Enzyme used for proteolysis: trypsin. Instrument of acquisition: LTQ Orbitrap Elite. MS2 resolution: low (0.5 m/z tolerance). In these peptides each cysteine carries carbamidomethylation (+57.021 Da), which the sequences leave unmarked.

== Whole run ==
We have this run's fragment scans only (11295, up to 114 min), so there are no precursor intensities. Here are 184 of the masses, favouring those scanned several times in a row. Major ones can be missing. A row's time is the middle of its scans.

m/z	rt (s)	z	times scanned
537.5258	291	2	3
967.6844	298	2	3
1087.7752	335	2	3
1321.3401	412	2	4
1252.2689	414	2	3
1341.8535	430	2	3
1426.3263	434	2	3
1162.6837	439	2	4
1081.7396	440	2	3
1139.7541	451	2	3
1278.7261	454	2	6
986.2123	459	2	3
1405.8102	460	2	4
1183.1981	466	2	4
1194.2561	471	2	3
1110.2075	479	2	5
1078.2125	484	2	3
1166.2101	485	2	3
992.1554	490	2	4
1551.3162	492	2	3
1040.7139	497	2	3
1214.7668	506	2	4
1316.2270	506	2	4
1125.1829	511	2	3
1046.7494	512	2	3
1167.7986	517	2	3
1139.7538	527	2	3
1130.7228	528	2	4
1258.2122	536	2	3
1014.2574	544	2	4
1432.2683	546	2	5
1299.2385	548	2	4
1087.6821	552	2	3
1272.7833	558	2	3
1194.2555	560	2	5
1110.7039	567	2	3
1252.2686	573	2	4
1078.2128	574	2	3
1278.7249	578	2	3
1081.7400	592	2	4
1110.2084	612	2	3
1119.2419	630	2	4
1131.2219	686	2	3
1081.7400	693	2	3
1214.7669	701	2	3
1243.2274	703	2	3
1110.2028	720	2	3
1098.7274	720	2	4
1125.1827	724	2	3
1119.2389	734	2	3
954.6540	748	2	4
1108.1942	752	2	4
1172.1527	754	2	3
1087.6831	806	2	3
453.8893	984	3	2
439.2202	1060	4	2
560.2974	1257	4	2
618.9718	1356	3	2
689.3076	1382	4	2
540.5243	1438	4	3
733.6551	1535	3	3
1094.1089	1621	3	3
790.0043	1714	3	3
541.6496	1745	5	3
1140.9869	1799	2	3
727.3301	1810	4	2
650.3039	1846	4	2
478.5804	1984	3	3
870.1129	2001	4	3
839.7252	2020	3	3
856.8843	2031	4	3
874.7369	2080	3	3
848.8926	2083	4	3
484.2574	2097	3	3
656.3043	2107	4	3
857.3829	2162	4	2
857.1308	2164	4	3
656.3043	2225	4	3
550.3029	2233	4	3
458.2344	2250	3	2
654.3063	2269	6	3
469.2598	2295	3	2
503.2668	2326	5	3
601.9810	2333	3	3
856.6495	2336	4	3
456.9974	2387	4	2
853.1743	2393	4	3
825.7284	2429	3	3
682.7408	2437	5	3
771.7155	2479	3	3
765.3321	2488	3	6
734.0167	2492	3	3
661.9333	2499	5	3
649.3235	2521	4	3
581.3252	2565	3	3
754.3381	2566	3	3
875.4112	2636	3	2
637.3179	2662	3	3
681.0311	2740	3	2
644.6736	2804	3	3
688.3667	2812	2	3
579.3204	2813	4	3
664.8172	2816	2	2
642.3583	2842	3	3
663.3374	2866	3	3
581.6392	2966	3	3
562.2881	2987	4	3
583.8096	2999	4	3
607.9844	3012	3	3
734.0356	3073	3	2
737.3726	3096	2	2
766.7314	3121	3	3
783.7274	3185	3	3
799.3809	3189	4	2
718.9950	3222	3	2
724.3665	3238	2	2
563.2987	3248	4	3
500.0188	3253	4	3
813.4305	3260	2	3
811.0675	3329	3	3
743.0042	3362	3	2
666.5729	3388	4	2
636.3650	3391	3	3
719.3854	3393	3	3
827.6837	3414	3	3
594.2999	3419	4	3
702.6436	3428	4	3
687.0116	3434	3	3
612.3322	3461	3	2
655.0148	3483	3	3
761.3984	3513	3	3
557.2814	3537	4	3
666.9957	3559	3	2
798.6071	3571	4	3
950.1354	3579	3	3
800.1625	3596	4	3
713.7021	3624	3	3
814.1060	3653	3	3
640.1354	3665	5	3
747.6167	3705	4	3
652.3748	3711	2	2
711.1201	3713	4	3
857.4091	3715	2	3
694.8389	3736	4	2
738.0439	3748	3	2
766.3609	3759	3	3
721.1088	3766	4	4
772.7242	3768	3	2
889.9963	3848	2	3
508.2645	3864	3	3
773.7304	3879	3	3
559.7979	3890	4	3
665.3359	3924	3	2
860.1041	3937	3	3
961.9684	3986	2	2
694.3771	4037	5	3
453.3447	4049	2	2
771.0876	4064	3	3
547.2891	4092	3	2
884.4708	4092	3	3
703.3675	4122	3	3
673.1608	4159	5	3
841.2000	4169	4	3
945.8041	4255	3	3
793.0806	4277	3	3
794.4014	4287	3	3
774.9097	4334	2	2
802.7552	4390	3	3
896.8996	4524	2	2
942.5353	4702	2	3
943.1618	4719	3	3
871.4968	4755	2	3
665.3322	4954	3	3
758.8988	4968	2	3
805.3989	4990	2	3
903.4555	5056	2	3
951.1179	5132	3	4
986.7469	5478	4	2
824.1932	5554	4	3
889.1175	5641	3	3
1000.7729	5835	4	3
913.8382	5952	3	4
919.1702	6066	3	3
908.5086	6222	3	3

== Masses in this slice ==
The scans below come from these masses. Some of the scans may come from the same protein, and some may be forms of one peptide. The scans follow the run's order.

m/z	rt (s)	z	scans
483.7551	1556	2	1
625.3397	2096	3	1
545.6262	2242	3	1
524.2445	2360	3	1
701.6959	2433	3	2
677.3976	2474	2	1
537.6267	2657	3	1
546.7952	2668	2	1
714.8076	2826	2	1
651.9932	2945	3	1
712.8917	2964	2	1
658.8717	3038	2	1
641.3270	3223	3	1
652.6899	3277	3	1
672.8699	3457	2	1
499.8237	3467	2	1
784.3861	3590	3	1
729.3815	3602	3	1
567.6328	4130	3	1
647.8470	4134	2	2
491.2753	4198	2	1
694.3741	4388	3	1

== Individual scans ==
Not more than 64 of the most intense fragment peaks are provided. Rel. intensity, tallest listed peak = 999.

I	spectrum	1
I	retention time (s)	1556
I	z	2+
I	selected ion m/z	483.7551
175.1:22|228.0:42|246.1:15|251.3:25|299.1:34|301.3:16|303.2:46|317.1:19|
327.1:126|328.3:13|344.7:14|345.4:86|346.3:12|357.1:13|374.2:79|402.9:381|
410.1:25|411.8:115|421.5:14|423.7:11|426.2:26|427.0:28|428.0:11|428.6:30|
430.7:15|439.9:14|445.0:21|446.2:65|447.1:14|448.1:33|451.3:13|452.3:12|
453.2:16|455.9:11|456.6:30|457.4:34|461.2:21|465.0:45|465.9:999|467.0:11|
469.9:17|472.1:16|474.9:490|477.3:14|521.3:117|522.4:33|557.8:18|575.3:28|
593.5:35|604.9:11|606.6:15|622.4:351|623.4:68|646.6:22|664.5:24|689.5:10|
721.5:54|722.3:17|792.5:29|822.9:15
Fragment ions: 175.1 -> y1, 303.2 -> y2, 374.2 -> y3, 521.3 -> y4, 622.4 -> y5, 721.5 -> y6, 411.8 -> y7²⁺, 345.4 -> b4, 446.2 -> b5, 593.5 -> b6, 664.5 -> b7, 792.5 -> b8, 402.9 -> y7-H2O²⁺, 327.1 -> b4-H2O, 575.3 -> b6-H2O, 474.9 -> parent-H2O²⁺, 447.1 -> b5 M+1, 522.4 -> y4 M+1, 623.4 -> y5 M+1, 722.3 -> y6 M+1
Candidate: GSTVTFAQR, 0.99

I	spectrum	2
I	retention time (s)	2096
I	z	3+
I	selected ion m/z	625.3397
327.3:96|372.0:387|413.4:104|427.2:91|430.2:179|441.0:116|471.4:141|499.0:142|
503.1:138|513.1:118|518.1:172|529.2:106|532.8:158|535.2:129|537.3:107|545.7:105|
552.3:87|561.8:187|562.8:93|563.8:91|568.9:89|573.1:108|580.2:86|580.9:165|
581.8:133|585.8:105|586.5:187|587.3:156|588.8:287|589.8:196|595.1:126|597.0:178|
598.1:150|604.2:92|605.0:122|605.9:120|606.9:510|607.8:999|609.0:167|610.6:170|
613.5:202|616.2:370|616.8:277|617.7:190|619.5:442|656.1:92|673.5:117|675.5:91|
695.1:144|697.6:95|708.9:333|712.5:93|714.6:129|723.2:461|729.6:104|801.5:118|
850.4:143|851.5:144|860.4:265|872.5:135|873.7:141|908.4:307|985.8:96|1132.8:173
Fragment ions: 430.2 -> y4, 586.5 -> y6, 801.5 -> y8, 985.8 -> y10, 1132.8 -> y11, 471.4 -> b5, 372.0 -> b7²⁺, 580.9 -> b11²⁺, 673.5 -> b13²⁺, 723.2 -> b14²⁺, 413.4 -> y4-NH3, 872.5 -> y9 or b8-NH3, 619.5 -> parent-H2O³⁺
Candidate: RAAATRDFLASQGVPASR, 0.99

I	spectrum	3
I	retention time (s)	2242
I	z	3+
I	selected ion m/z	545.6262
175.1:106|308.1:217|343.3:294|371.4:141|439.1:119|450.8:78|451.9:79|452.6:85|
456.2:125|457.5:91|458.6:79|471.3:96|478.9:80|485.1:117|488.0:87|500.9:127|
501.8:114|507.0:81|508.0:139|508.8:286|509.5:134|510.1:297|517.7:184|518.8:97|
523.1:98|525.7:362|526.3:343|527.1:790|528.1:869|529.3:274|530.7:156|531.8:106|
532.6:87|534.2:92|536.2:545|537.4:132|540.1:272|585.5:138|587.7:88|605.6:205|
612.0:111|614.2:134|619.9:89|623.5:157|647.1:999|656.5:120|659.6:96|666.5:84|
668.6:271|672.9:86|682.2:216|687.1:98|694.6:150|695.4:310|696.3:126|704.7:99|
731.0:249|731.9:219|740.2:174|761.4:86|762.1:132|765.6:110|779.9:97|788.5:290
Fragment ions: 175.1 -> y1, 623.5 -> y5, 694.6 -> y6, 765.6 -> y7, 525.7 -> y9²⁺, 647.1 -> y11²⁺, 704.7 -> y12²⁺, 740.2 -> y13²⁺, 343.3 -> b3, 585.5 -> b5, 371.4 -> b6²⁺, 471.3 -> b8²⁺, 507.0 -> b9²⁺, 614.2 -> b11²⁺, 695.4 -> b12²⁺, 731.0 -> b13²⁺ or y13-H2O²⁺
Candidate: RADLEREAALTYAR, 0.99

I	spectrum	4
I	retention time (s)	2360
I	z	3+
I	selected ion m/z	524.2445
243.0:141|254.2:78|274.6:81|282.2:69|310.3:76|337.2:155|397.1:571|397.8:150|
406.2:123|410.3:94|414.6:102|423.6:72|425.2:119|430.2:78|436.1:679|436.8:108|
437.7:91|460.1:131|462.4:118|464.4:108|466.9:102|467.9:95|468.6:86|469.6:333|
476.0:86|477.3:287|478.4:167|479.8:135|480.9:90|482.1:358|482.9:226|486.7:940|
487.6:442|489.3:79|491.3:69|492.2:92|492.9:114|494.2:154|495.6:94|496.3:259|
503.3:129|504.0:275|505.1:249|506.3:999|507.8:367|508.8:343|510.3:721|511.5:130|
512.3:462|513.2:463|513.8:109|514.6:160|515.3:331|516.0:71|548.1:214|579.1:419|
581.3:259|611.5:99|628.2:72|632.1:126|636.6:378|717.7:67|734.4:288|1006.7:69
Fragment ions: 243.0 -> y2, 406.2 -> y3, 477.3 -> y4, 734.4 -> y7, 436.1 -> y8²⁺, 486.7 -> y9²⁺, 579.1 -> y11²⁺, 636.6 -> y12²⁺, 512.3 -> b10²⁺, 489.3 -> b14³⁺, 282.2 -> b3-H2O, 510.3 -> b5-H2O, 581.3 -> b6-H2O, 410.3 -> b8-H2O²⁺, 503.3 -> b10-H2O²⁺, 548.1 -> y5 or b11²⁺, 511.5 -> b5-H2O M+1
Candidate: EGLDLATHGEAAYHS, 0.99

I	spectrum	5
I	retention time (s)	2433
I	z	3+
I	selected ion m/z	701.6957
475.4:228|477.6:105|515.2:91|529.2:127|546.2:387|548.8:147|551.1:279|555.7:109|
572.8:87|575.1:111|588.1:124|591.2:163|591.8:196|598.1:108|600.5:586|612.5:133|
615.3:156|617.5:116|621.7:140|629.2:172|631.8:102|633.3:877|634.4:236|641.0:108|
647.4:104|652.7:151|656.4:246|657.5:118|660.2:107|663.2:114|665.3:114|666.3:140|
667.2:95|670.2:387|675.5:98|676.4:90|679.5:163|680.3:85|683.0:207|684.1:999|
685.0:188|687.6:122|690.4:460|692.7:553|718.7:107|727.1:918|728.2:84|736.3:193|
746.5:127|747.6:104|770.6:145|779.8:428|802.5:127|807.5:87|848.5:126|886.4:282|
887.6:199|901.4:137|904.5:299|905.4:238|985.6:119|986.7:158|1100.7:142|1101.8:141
Fragment ions: 475.4 -> y4, 546.2 -> y5, 633.3 -> y6, 746.5 -> y7, 904.5 -> y9, 802.5 -> b7, 901.4 -> b8, 1100.7 -> b10, 551.1 -> b10²⁺, 600.5 -> b11²⁺, 629.2 -> b12²⁺, 679.5 -> b13²⁺, 779.8 -> b15²⁺, 656.4 -> b6-NH3, 727.1 -> b14-H2O²⁺, 634.4 -> y6 M+1, 657.5 -> b6-NH3 M+1
Candidate: KINTSEEVAQVGTISANGER, 0.90

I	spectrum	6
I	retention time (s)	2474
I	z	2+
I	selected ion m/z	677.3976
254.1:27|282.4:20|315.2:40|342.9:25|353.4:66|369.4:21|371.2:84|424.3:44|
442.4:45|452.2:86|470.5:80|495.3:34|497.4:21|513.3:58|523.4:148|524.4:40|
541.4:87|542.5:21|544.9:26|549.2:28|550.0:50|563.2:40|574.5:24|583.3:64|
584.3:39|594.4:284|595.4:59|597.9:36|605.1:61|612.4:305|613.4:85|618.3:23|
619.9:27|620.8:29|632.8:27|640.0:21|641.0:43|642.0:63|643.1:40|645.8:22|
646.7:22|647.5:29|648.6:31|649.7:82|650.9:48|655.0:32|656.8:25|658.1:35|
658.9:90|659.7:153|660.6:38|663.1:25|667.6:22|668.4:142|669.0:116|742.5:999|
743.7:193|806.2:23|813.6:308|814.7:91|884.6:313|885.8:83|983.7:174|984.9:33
Fragment ions: 574.5 -> y5, 742.5 -> y7, 813.6 -> y8, 884.6 -> y9, 983.7 -> y10, 371.2 -> b4, 470.5 -> b5, 541.4 -> b6, 612.4 -> b7, 452.2 -> b5-H2O, 523.4 -> b6-H2O, 594.4 -> b7-H2O, 442.4 -> a5, 668.4 -> parent-H2O²⁺, 524.4 -> b6-H2O M+1, 542.5 -> b6 M+1, 595.4 -> b7-H2O M+1, 613.4 -> b7 M+1, 814.7 -> y8 M+1
Candidate: VATVVAAPASQLAR, 0.90

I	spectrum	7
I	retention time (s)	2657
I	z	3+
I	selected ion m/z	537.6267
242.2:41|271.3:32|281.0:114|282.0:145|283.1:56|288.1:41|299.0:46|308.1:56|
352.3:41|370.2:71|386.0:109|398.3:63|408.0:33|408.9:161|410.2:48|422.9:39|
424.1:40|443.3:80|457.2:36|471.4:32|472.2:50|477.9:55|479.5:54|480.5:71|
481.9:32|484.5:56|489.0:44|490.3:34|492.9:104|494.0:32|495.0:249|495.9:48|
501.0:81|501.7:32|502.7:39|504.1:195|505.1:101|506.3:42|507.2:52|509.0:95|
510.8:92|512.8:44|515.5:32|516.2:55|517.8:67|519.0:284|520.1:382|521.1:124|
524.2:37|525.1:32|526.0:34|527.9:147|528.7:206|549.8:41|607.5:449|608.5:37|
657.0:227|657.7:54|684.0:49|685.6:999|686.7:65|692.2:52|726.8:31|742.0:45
Fragment ions: 386.0 -> y7²⁺, 443.3 -> y8²⁺, 492.9 -> y9²⁺, 607.5 -> y11²⁺, 657.0 -> y12²⁺, 685.6 -> y13²⁺, 242.2 -> b3, 398.3 -> b5, 281.0 -> y5²⁺ or b4-H2O
Candidate: AGIGVDNVDIPAASRR, 0.99

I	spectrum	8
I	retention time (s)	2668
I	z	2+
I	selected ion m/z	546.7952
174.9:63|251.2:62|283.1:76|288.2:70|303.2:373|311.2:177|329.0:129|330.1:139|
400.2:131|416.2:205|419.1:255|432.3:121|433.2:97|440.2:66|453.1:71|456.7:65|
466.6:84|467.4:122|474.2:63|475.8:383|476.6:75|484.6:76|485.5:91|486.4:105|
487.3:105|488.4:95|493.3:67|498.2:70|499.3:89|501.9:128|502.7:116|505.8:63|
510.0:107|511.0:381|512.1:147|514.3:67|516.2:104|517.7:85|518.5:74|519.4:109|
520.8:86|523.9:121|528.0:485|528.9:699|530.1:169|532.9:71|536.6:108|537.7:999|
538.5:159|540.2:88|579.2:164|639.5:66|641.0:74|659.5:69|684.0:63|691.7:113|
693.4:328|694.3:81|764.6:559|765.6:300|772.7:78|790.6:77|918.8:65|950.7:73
Fragment ions: 174.9 -> y1, 303.2 -> y3, 416.2 -> y4, 579.2 -> y5, 693.4 -> y6, 764.6 -> y7, 432.3 -> y8²⁺, 475.8 -> y9²⁺, 329.0 -> b4, 400.2 -> b5, 514.3 -> b6, 311.2 -> b4-H2O, 659.5 -> b7-H2O, 537.7 -> parent-H2O²⁺, 694.3 -> y6 M+1, 765.6 -> y7 M+1
Candidate: AASVANYLGAR, 0.99

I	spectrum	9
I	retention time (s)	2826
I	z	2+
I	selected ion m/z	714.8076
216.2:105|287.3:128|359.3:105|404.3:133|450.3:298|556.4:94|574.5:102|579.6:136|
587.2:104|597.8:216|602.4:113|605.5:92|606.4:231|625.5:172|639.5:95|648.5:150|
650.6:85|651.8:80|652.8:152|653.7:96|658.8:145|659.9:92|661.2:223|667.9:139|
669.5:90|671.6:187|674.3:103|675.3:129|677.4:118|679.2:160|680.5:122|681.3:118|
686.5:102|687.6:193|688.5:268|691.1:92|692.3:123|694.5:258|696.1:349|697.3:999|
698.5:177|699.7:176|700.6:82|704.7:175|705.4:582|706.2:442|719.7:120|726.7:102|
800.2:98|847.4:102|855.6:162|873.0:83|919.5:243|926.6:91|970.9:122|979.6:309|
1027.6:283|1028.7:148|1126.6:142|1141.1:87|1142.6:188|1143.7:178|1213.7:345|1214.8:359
Fragment ions: 450.3 -> y4, 579.6 -> y5, 726.7 -> y6, 855.6 -> y7, 1027.6 -> y9, 1142.6 -> y10, 1213.7 -> y11, 671.6 -> y12²⁺, 216.2 -> b2, 287.3 -> b3, 574.5 -> b6, 979.6 -> b9, 1126.6 -> b10, 556.4 -> b6-H2O, 705.4 -> parent-H2O²⁺, 1028.7 -> y9 M+1
Candidate: SQADGDEFEFAGR, 0.99

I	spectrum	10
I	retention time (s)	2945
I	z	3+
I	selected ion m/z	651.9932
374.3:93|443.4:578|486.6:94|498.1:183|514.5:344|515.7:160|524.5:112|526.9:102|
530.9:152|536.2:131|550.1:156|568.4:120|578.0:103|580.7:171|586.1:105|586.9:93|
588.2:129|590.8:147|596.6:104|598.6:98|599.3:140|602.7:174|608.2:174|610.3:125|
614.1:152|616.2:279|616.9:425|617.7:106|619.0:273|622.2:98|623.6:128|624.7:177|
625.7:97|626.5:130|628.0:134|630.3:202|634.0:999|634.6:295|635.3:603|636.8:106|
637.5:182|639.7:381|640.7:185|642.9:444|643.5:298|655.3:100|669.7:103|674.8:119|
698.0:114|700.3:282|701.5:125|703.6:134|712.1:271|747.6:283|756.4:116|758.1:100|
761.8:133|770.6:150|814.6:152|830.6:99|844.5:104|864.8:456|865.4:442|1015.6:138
Fragment ions: 443.4 -> y4, 514.5 -> y5, 700.3 -> y6, 770.6 -> y14²⁺, 864.8 -> y16²⁺, 628.0 -> b12²⁺, 756.4 -> b7 or b14²⁺
Candidate: ILTSGFHNEGPTWAPNGR, 0.90

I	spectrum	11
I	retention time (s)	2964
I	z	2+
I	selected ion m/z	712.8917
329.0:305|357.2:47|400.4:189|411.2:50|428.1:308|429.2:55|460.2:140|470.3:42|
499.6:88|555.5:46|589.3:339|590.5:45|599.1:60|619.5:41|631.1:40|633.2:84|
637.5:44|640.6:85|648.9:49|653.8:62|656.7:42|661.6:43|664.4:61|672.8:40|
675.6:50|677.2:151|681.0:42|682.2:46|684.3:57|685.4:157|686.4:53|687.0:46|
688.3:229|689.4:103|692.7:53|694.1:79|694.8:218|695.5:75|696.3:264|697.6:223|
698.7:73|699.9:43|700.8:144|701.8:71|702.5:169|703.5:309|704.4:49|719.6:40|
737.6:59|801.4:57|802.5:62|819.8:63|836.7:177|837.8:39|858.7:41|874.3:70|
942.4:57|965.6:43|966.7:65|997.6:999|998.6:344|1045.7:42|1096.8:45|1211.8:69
Fragment ions: 460.2 -> y4, 589.3 -> y5, 688.3 -> y6, 801.4 -> y7, 997.6 -> y9, 499.6 -> y9²⁺, 329.0 -> b3, 428.1 -> b4, 836.7 -> b8, 965.6 -> b9, 411.2 -> b4-NH3, 400.4 -> a4, 703.5 -> parent-H2O²⁺, 429.2 -> b4 M+1, 689.4 -> y6 M+1, 837.8 -> b8 M+1, 998.6 -> y9 M+1
Candidate: VNDVPVLVEPSTR, 0.99

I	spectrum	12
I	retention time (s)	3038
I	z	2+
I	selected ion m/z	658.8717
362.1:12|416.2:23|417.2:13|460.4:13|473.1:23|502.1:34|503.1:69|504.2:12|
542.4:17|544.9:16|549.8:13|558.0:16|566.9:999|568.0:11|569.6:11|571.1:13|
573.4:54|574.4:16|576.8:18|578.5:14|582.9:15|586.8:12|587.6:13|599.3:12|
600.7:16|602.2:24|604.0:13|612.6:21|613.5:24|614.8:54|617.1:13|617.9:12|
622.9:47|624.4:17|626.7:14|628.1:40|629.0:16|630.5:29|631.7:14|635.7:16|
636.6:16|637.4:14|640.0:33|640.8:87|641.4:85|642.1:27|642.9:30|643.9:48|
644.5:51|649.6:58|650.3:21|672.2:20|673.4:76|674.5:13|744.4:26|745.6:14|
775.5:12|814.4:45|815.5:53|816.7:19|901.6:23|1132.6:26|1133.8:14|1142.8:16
Fragment ions: 416.2 -> y4, 503.1 -> y5, 744.4 -> y8, 815.5 -> y9, 1132.6 -> y12, 566.9 -> y12²⁺, 573.4 -> b6, 644.5 -> b7, 814.4 -> b9, 901.6 -> b10, 504.2 -> y5 M+1, 574.4 -> b6 M+1, 745.6 -> y8 M+1, 1133.8 -> y12 M+1
Candidate: LAPGYAAGISGIAR, 0.99

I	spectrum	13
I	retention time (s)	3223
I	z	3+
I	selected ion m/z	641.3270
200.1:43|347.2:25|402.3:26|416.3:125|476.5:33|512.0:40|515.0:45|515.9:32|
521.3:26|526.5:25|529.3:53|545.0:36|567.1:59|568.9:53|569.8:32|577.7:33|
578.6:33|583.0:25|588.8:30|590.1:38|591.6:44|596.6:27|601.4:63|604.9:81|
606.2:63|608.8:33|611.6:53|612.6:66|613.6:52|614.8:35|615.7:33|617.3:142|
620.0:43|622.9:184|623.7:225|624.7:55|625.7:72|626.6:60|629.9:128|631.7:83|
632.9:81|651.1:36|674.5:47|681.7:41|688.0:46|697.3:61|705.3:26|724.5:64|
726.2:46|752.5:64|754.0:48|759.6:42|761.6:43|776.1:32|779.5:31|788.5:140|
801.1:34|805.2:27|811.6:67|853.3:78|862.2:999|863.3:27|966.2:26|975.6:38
Fragment ions: 416.3 -> y4, 529.3 -> y5, 975.6 -> y9, 617.3 -> y11²⁺, 674.5 -> y12²⁺, 788.5 -> y14²⁺, 862.2 -> y15²⁺, 200.1 -> b2, 347.2 -> b3, 623.7 -> b11-H2O²⁺
Candidate: AQFEVDTRTDTELGALR, 0.99

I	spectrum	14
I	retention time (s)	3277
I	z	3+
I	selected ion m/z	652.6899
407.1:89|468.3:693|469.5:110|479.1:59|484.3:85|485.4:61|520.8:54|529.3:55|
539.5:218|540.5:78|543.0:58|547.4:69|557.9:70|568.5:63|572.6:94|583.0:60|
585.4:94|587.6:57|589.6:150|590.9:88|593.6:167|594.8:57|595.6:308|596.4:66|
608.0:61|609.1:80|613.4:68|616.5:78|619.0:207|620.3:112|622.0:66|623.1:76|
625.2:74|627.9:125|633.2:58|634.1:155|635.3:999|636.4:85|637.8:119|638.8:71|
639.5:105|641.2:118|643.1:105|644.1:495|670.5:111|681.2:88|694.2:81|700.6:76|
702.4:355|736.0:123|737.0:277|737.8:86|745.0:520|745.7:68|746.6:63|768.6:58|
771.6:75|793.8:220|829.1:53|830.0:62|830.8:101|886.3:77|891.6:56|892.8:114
Fragment ions: 468.3 -> y4, 539.5 -> y5, 702.4 -> y6, 593.6 -> y11²⁺, 644.1 -> y12²⁺, 737.0 -> y13²⁺, 829.1 -> y15²⁺, 886.3 -> y16²⁺, 634.1 -> y17³⁺, 484.3 -> b5, 670.5 -> b6, 771.6 -> b7, 479.1 -> b9²⁺, 745.0 -> b14²⁺, 891.6 -> b17²⁺, 793.8 -> y14²⁺ or b15²⁺, 540.5 -> y5 M+1
Candidate: GQNALWTKGGLQYAPPVR, 0.99

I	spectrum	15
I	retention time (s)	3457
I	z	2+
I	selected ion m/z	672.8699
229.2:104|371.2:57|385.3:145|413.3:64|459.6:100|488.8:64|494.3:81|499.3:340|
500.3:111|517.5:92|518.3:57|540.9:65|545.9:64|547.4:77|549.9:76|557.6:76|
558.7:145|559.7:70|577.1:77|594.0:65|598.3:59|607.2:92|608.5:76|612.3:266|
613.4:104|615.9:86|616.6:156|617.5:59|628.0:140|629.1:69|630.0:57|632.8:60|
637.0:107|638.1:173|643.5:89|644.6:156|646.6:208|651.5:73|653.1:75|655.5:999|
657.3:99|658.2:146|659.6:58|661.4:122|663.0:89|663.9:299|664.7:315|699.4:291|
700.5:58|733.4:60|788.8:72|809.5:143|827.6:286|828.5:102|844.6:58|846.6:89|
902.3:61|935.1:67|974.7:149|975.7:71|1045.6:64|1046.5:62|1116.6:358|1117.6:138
Fragment ions: 229.2 -> y2, 385.3 -> y3, 499.3 -> y4, 612.3 -> y5, 699.4 -> y6, 827.6 -> y7, 974.7 -> y8, 1045.6 -> y9, 616.6 -> y11²⁺, 371.2 -> b4, 646.6 -> b6, 733.4 -> b7, 846.6 -> b8, 1116.6 -> b10, 809.5 -> y7-H2O, 663.9 -> parent-H2O²⁺, 664.7 -> parent-NH3²⁺, 613.4 -> y5 M+1, 700.5 -> y6 M+1, 975.7 -> y8 M+1, 1117.6 -> b10 M+1
Candidate: LGEAFQSINRPL, 0.99

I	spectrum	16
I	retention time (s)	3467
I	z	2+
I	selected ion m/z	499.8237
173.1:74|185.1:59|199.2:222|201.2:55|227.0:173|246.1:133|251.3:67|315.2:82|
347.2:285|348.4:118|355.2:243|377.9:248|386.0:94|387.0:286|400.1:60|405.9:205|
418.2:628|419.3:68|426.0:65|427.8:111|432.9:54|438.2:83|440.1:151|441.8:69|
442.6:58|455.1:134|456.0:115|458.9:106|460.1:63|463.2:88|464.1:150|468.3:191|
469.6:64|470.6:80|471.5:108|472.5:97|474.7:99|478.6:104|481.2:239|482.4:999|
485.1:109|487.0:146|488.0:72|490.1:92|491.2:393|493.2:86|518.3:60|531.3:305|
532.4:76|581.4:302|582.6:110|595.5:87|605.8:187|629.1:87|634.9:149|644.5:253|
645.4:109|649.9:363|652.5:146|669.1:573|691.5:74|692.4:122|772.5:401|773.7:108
Fragment ions: 246.1 -> y2, 347.2 -> y3, 418.2 -> y4, 531.3 -> y5, 644.5 -> y6, 772.5 -> y7, 227.0 -> b2, 355.2 -> b3, 468.3 -> b4, 581.4 -> b5, 652.5 -> b6, 199.2 -> a2, 491.2 -> parent-H2O²⁺, 419.3 -> y4 M+1, 532.4 -> y5 M+1, 582.6 -> b5 M+1, 645.4 -> y6 M+1, 773.7 -> y7 M+1
Candidate: ILQLLATAR, 0.99

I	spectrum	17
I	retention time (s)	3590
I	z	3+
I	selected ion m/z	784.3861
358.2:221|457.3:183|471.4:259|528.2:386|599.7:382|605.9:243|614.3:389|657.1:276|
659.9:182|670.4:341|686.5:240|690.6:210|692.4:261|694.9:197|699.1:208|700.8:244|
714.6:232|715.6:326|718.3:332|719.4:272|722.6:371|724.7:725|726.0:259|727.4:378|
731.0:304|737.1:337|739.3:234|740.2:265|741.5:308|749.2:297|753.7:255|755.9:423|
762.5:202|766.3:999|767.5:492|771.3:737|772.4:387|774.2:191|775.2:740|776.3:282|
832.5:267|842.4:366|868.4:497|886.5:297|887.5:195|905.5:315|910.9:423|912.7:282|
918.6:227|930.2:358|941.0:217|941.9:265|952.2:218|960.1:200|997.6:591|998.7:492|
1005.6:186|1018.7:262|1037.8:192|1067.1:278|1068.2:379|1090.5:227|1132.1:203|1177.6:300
Fragment ions: 358.2 -> y3, 471.4 -> y4, 528.2 -> y5, 670.4 -> y7, 771.3 -> y8, 842.4 -> y9, 1005.6 -> y10, 724.7 -> y14²⁺, 774.2 -> y15²⁺, 910.9 -> y18²⁺, 1018.7 -> y20²⁺, 718.3 -> b7, 912.7 -> b18²⁺, 941.0 -> b19²⁺, 997.6 -> b20²⁺, 832.5 -> b16-H2O²⁺, 772.4 -> y8 M+1
Candidate: SLDDTDASVINTNYATAAGLNPK, 0.99

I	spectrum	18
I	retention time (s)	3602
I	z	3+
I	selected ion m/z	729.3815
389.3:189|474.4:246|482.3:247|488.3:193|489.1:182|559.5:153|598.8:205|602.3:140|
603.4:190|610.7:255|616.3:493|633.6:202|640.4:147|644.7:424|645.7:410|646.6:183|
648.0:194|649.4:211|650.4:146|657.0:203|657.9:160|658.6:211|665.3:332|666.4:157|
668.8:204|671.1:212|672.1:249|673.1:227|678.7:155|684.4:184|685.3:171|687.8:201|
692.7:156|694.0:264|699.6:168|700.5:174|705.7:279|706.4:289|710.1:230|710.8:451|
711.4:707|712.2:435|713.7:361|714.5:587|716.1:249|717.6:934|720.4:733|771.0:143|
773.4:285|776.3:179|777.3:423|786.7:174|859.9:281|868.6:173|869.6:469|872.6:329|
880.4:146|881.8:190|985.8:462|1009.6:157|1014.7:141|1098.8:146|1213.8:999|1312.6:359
Fragment ions: 389.3 -> y3, 488.3 -> y4, 559.5 -> y5, 616.3 -> y6, 717.6 -> y7, 880.4 -> y8, 649.4 -> y13²⁺, 648.0 -> y19³⁺, 1014.7 -> y20²⁺, 776.3 -> b8, 610.7 -> b13²⁺, 602.3 -> b7-H2O, 700.5 -> y7-NH3 or y21³⁺
Candidate: SASGFGIRLDGGTSYTGAVITR, 0.98

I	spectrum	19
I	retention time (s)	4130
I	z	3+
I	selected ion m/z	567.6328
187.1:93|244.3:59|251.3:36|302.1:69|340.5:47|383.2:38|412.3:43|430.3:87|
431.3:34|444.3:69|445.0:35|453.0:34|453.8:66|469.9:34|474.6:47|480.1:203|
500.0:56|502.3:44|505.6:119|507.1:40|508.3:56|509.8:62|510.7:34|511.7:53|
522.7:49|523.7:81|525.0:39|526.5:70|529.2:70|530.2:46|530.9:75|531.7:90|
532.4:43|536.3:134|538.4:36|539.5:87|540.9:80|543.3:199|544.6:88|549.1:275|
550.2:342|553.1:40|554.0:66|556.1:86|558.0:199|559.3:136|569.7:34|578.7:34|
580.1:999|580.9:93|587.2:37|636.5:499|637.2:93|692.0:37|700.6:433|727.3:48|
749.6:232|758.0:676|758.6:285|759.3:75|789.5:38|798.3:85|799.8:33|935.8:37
Fragment ions: 444.3 -> y8²⁺, 480.1 -> y9²⁺, 536.3 -> y10²⁺, 580.1 -> y11²⁺, 636.5 -> y12²⁺, 700.6 -> y13²⁺, 758.0 -> y14²⁺, 187.1 -> b2, 302.1 -> b3, 430.3 -> b4, 543.3 -> b5, 550.2 -> b11²⁺, 431.3 -> b4 M+1
Candidate: DADQLSIAGVEKELGR, 0.98

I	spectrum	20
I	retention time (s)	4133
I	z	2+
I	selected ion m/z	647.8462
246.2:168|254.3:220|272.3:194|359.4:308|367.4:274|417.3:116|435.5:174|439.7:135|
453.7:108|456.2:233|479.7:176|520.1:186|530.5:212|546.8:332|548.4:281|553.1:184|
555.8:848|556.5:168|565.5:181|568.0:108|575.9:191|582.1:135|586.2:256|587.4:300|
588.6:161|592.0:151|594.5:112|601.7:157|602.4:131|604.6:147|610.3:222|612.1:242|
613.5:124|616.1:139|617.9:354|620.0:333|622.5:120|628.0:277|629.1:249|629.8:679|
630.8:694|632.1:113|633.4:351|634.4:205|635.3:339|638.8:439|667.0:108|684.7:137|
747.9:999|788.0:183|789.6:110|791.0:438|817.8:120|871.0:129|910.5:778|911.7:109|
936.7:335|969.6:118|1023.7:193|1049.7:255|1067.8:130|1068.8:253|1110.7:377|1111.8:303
Fragment ions: 246.2 -> y2, 359.4 -> y3, 587.4 -> y5, 910.5 -> y7, 1023.7 -> y8, 1110.7 -> y9, 555.8 -> y9²⁺, 272.3 -> b3, 548.4 -> b5, 936.7 -> b8, 1049.7 -> b9, 254.3 -> b3-H2O, 367.4 -> b4-H2O, 530.5 -> b5-H2O, 638.8 -> parent-H2O²⁺, 911.7 -> y7 M+1, 1111.8 -> y9 M+1
Candidate: AISLYCDLIAR, 0.99

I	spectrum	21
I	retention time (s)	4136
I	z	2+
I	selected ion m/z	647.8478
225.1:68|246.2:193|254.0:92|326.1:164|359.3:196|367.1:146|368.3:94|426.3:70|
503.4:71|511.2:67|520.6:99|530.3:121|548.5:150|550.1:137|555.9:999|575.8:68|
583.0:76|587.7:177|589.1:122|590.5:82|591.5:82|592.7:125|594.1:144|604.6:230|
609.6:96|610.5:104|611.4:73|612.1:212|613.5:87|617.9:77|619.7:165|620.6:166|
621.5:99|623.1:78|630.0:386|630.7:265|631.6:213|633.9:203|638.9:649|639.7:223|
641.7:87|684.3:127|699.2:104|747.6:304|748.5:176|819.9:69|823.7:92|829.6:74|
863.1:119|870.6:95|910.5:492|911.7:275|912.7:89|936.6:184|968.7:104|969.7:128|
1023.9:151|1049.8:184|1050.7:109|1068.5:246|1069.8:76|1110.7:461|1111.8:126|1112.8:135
The same precursor as scan 20 and at about the same time. Recurring here: that scan's b9, y2, y3, y5, y7, y8, y9 and y9²⁺.
Fragment ions: 246.2 -> y2, 359.3 -> y3, 587.7 -> y5, 747.6 -> y6, 910.5 -> y7, 1023.9 -> y8, 1110.7 -> y9, 555.9 -> y9²⁺, 548.5 -> b5, 823.7 -> b7, 936.6 -> b8, 1049.8 -> b9, 503.4 -> y8-H2O²⁺, 530.3 -> b5-H2O, 638.9 -> parent-H2O²⁺, 748.5 -> y6 M+1, 1050.7 -> b9 M+1, 1111.8 -> y9 M+1
Candidate: AISLYCDLIAR, 0.99

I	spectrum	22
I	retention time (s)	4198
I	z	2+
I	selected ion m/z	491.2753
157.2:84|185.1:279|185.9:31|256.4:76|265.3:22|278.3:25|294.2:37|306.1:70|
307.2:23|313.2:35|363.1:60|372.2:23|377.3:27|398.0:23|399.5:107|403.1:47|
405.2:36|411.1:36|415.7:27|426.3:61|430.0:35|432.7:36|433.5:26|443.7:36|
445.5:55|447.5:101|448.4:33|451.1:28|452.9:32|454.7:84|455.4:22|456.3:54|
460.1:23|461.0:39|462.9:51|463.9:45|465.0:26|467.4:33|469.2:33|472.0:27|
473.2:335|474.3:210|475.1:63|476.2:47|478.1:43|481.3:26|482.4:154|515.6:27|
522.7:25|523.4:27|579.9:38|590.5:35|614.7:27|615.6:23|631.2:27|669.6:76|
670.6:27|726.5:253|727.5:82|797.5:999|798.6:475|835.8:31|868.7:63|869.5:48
Fragment ions: 669.6 -> y5, 726.5 -> y6, 797.5 -> y7, 399.5 -> y7²⁺, 868.7 -> y8, 185.1 -> b2, 256.4 -> b3, 313.2 -> b4, 157.2 -> a2, 482.4 -> parent-H2O²⁺, 727.5 -> y6 M+1, 798.6 -> y7 M+1
Candidate: LAAGFDLFK, 0.95

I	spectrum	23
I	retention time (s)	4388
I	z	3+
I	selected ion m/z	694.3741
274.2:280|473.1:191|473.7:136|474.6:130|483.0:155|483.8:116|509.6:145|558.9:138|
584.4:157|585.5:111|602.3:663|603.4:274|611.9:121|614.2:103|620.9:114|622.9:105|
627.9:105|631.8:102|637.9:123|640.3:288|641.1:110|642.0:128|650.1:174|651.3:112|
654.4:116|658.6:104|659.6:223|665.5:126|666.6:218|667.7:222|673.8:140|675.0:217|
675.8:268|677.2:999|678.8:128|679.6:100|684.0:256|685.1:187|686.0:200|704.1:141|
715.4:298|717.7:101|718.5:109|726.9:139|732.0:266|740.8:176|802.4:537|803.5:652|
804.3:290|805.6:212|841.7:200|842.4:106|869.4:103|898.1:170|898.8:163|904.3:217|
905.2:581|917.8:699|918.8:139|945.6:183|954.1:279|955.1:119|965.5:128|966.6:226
Fragment ions: 274.2 -> y2, 602.3 -> y5, 715.4 -> y6, 802.4 -> y7, 965.5 -> y8, 726.9 -> y12²⁺, 841.7 -> y15²⁺, 898.1 -> y16²⁺, 558.9 -> b11²⁺, 640.3 -> b12²⁺, 684.0 -> b13²⁺, 954.1 -> b18²⁺, 603.4 -> y5 M+1
Candidate: TGQIGDGKIFVYSIEQAVR, 0.99

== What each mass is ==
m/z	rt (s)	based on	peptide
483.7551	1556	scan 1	GSTVTFAQR
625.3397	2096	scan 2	RAAATRDFLASQGVPASR
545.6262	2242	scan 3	RADLEREAALTYAR
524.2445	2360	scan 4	EGLDLATHGEAAYHS
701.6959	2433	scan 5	KINTSEEVAQVGTISANGER
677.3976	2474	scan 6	VATVVAAPASQLAR
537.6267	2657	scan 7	AGIGVDNVDIPAASRR
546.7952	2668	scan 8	AASVANYLGAR
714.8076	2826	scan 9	SQADGDEFEFAGR
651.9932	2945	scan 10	ILTSGFHNEGPTWAPNGR
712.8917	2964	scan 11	VNDVPVLVEPSTR
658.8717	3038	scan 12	LAPGYAAGISGIAR
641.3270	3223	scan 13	AQFEVDTRTDTELGALR
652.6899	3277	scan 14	GQNALWTKGGLQYAPPVR
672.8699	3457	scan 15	LGEAFQSINRPL
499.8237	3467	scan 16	ILQLLATAR
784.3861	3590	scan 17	SLDDTDASVINTNYATAAGLNPK
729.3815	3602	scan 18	SASGFGIRLDGGTSYTGAVITR
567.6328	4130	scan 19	DADQLSIAGVEKELGR
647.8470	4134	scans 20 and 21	AISLYCDLIAR
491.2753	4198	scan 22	LAAGFDLFK
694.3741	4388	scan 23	TGQIGDGKIFVYSIEQAVR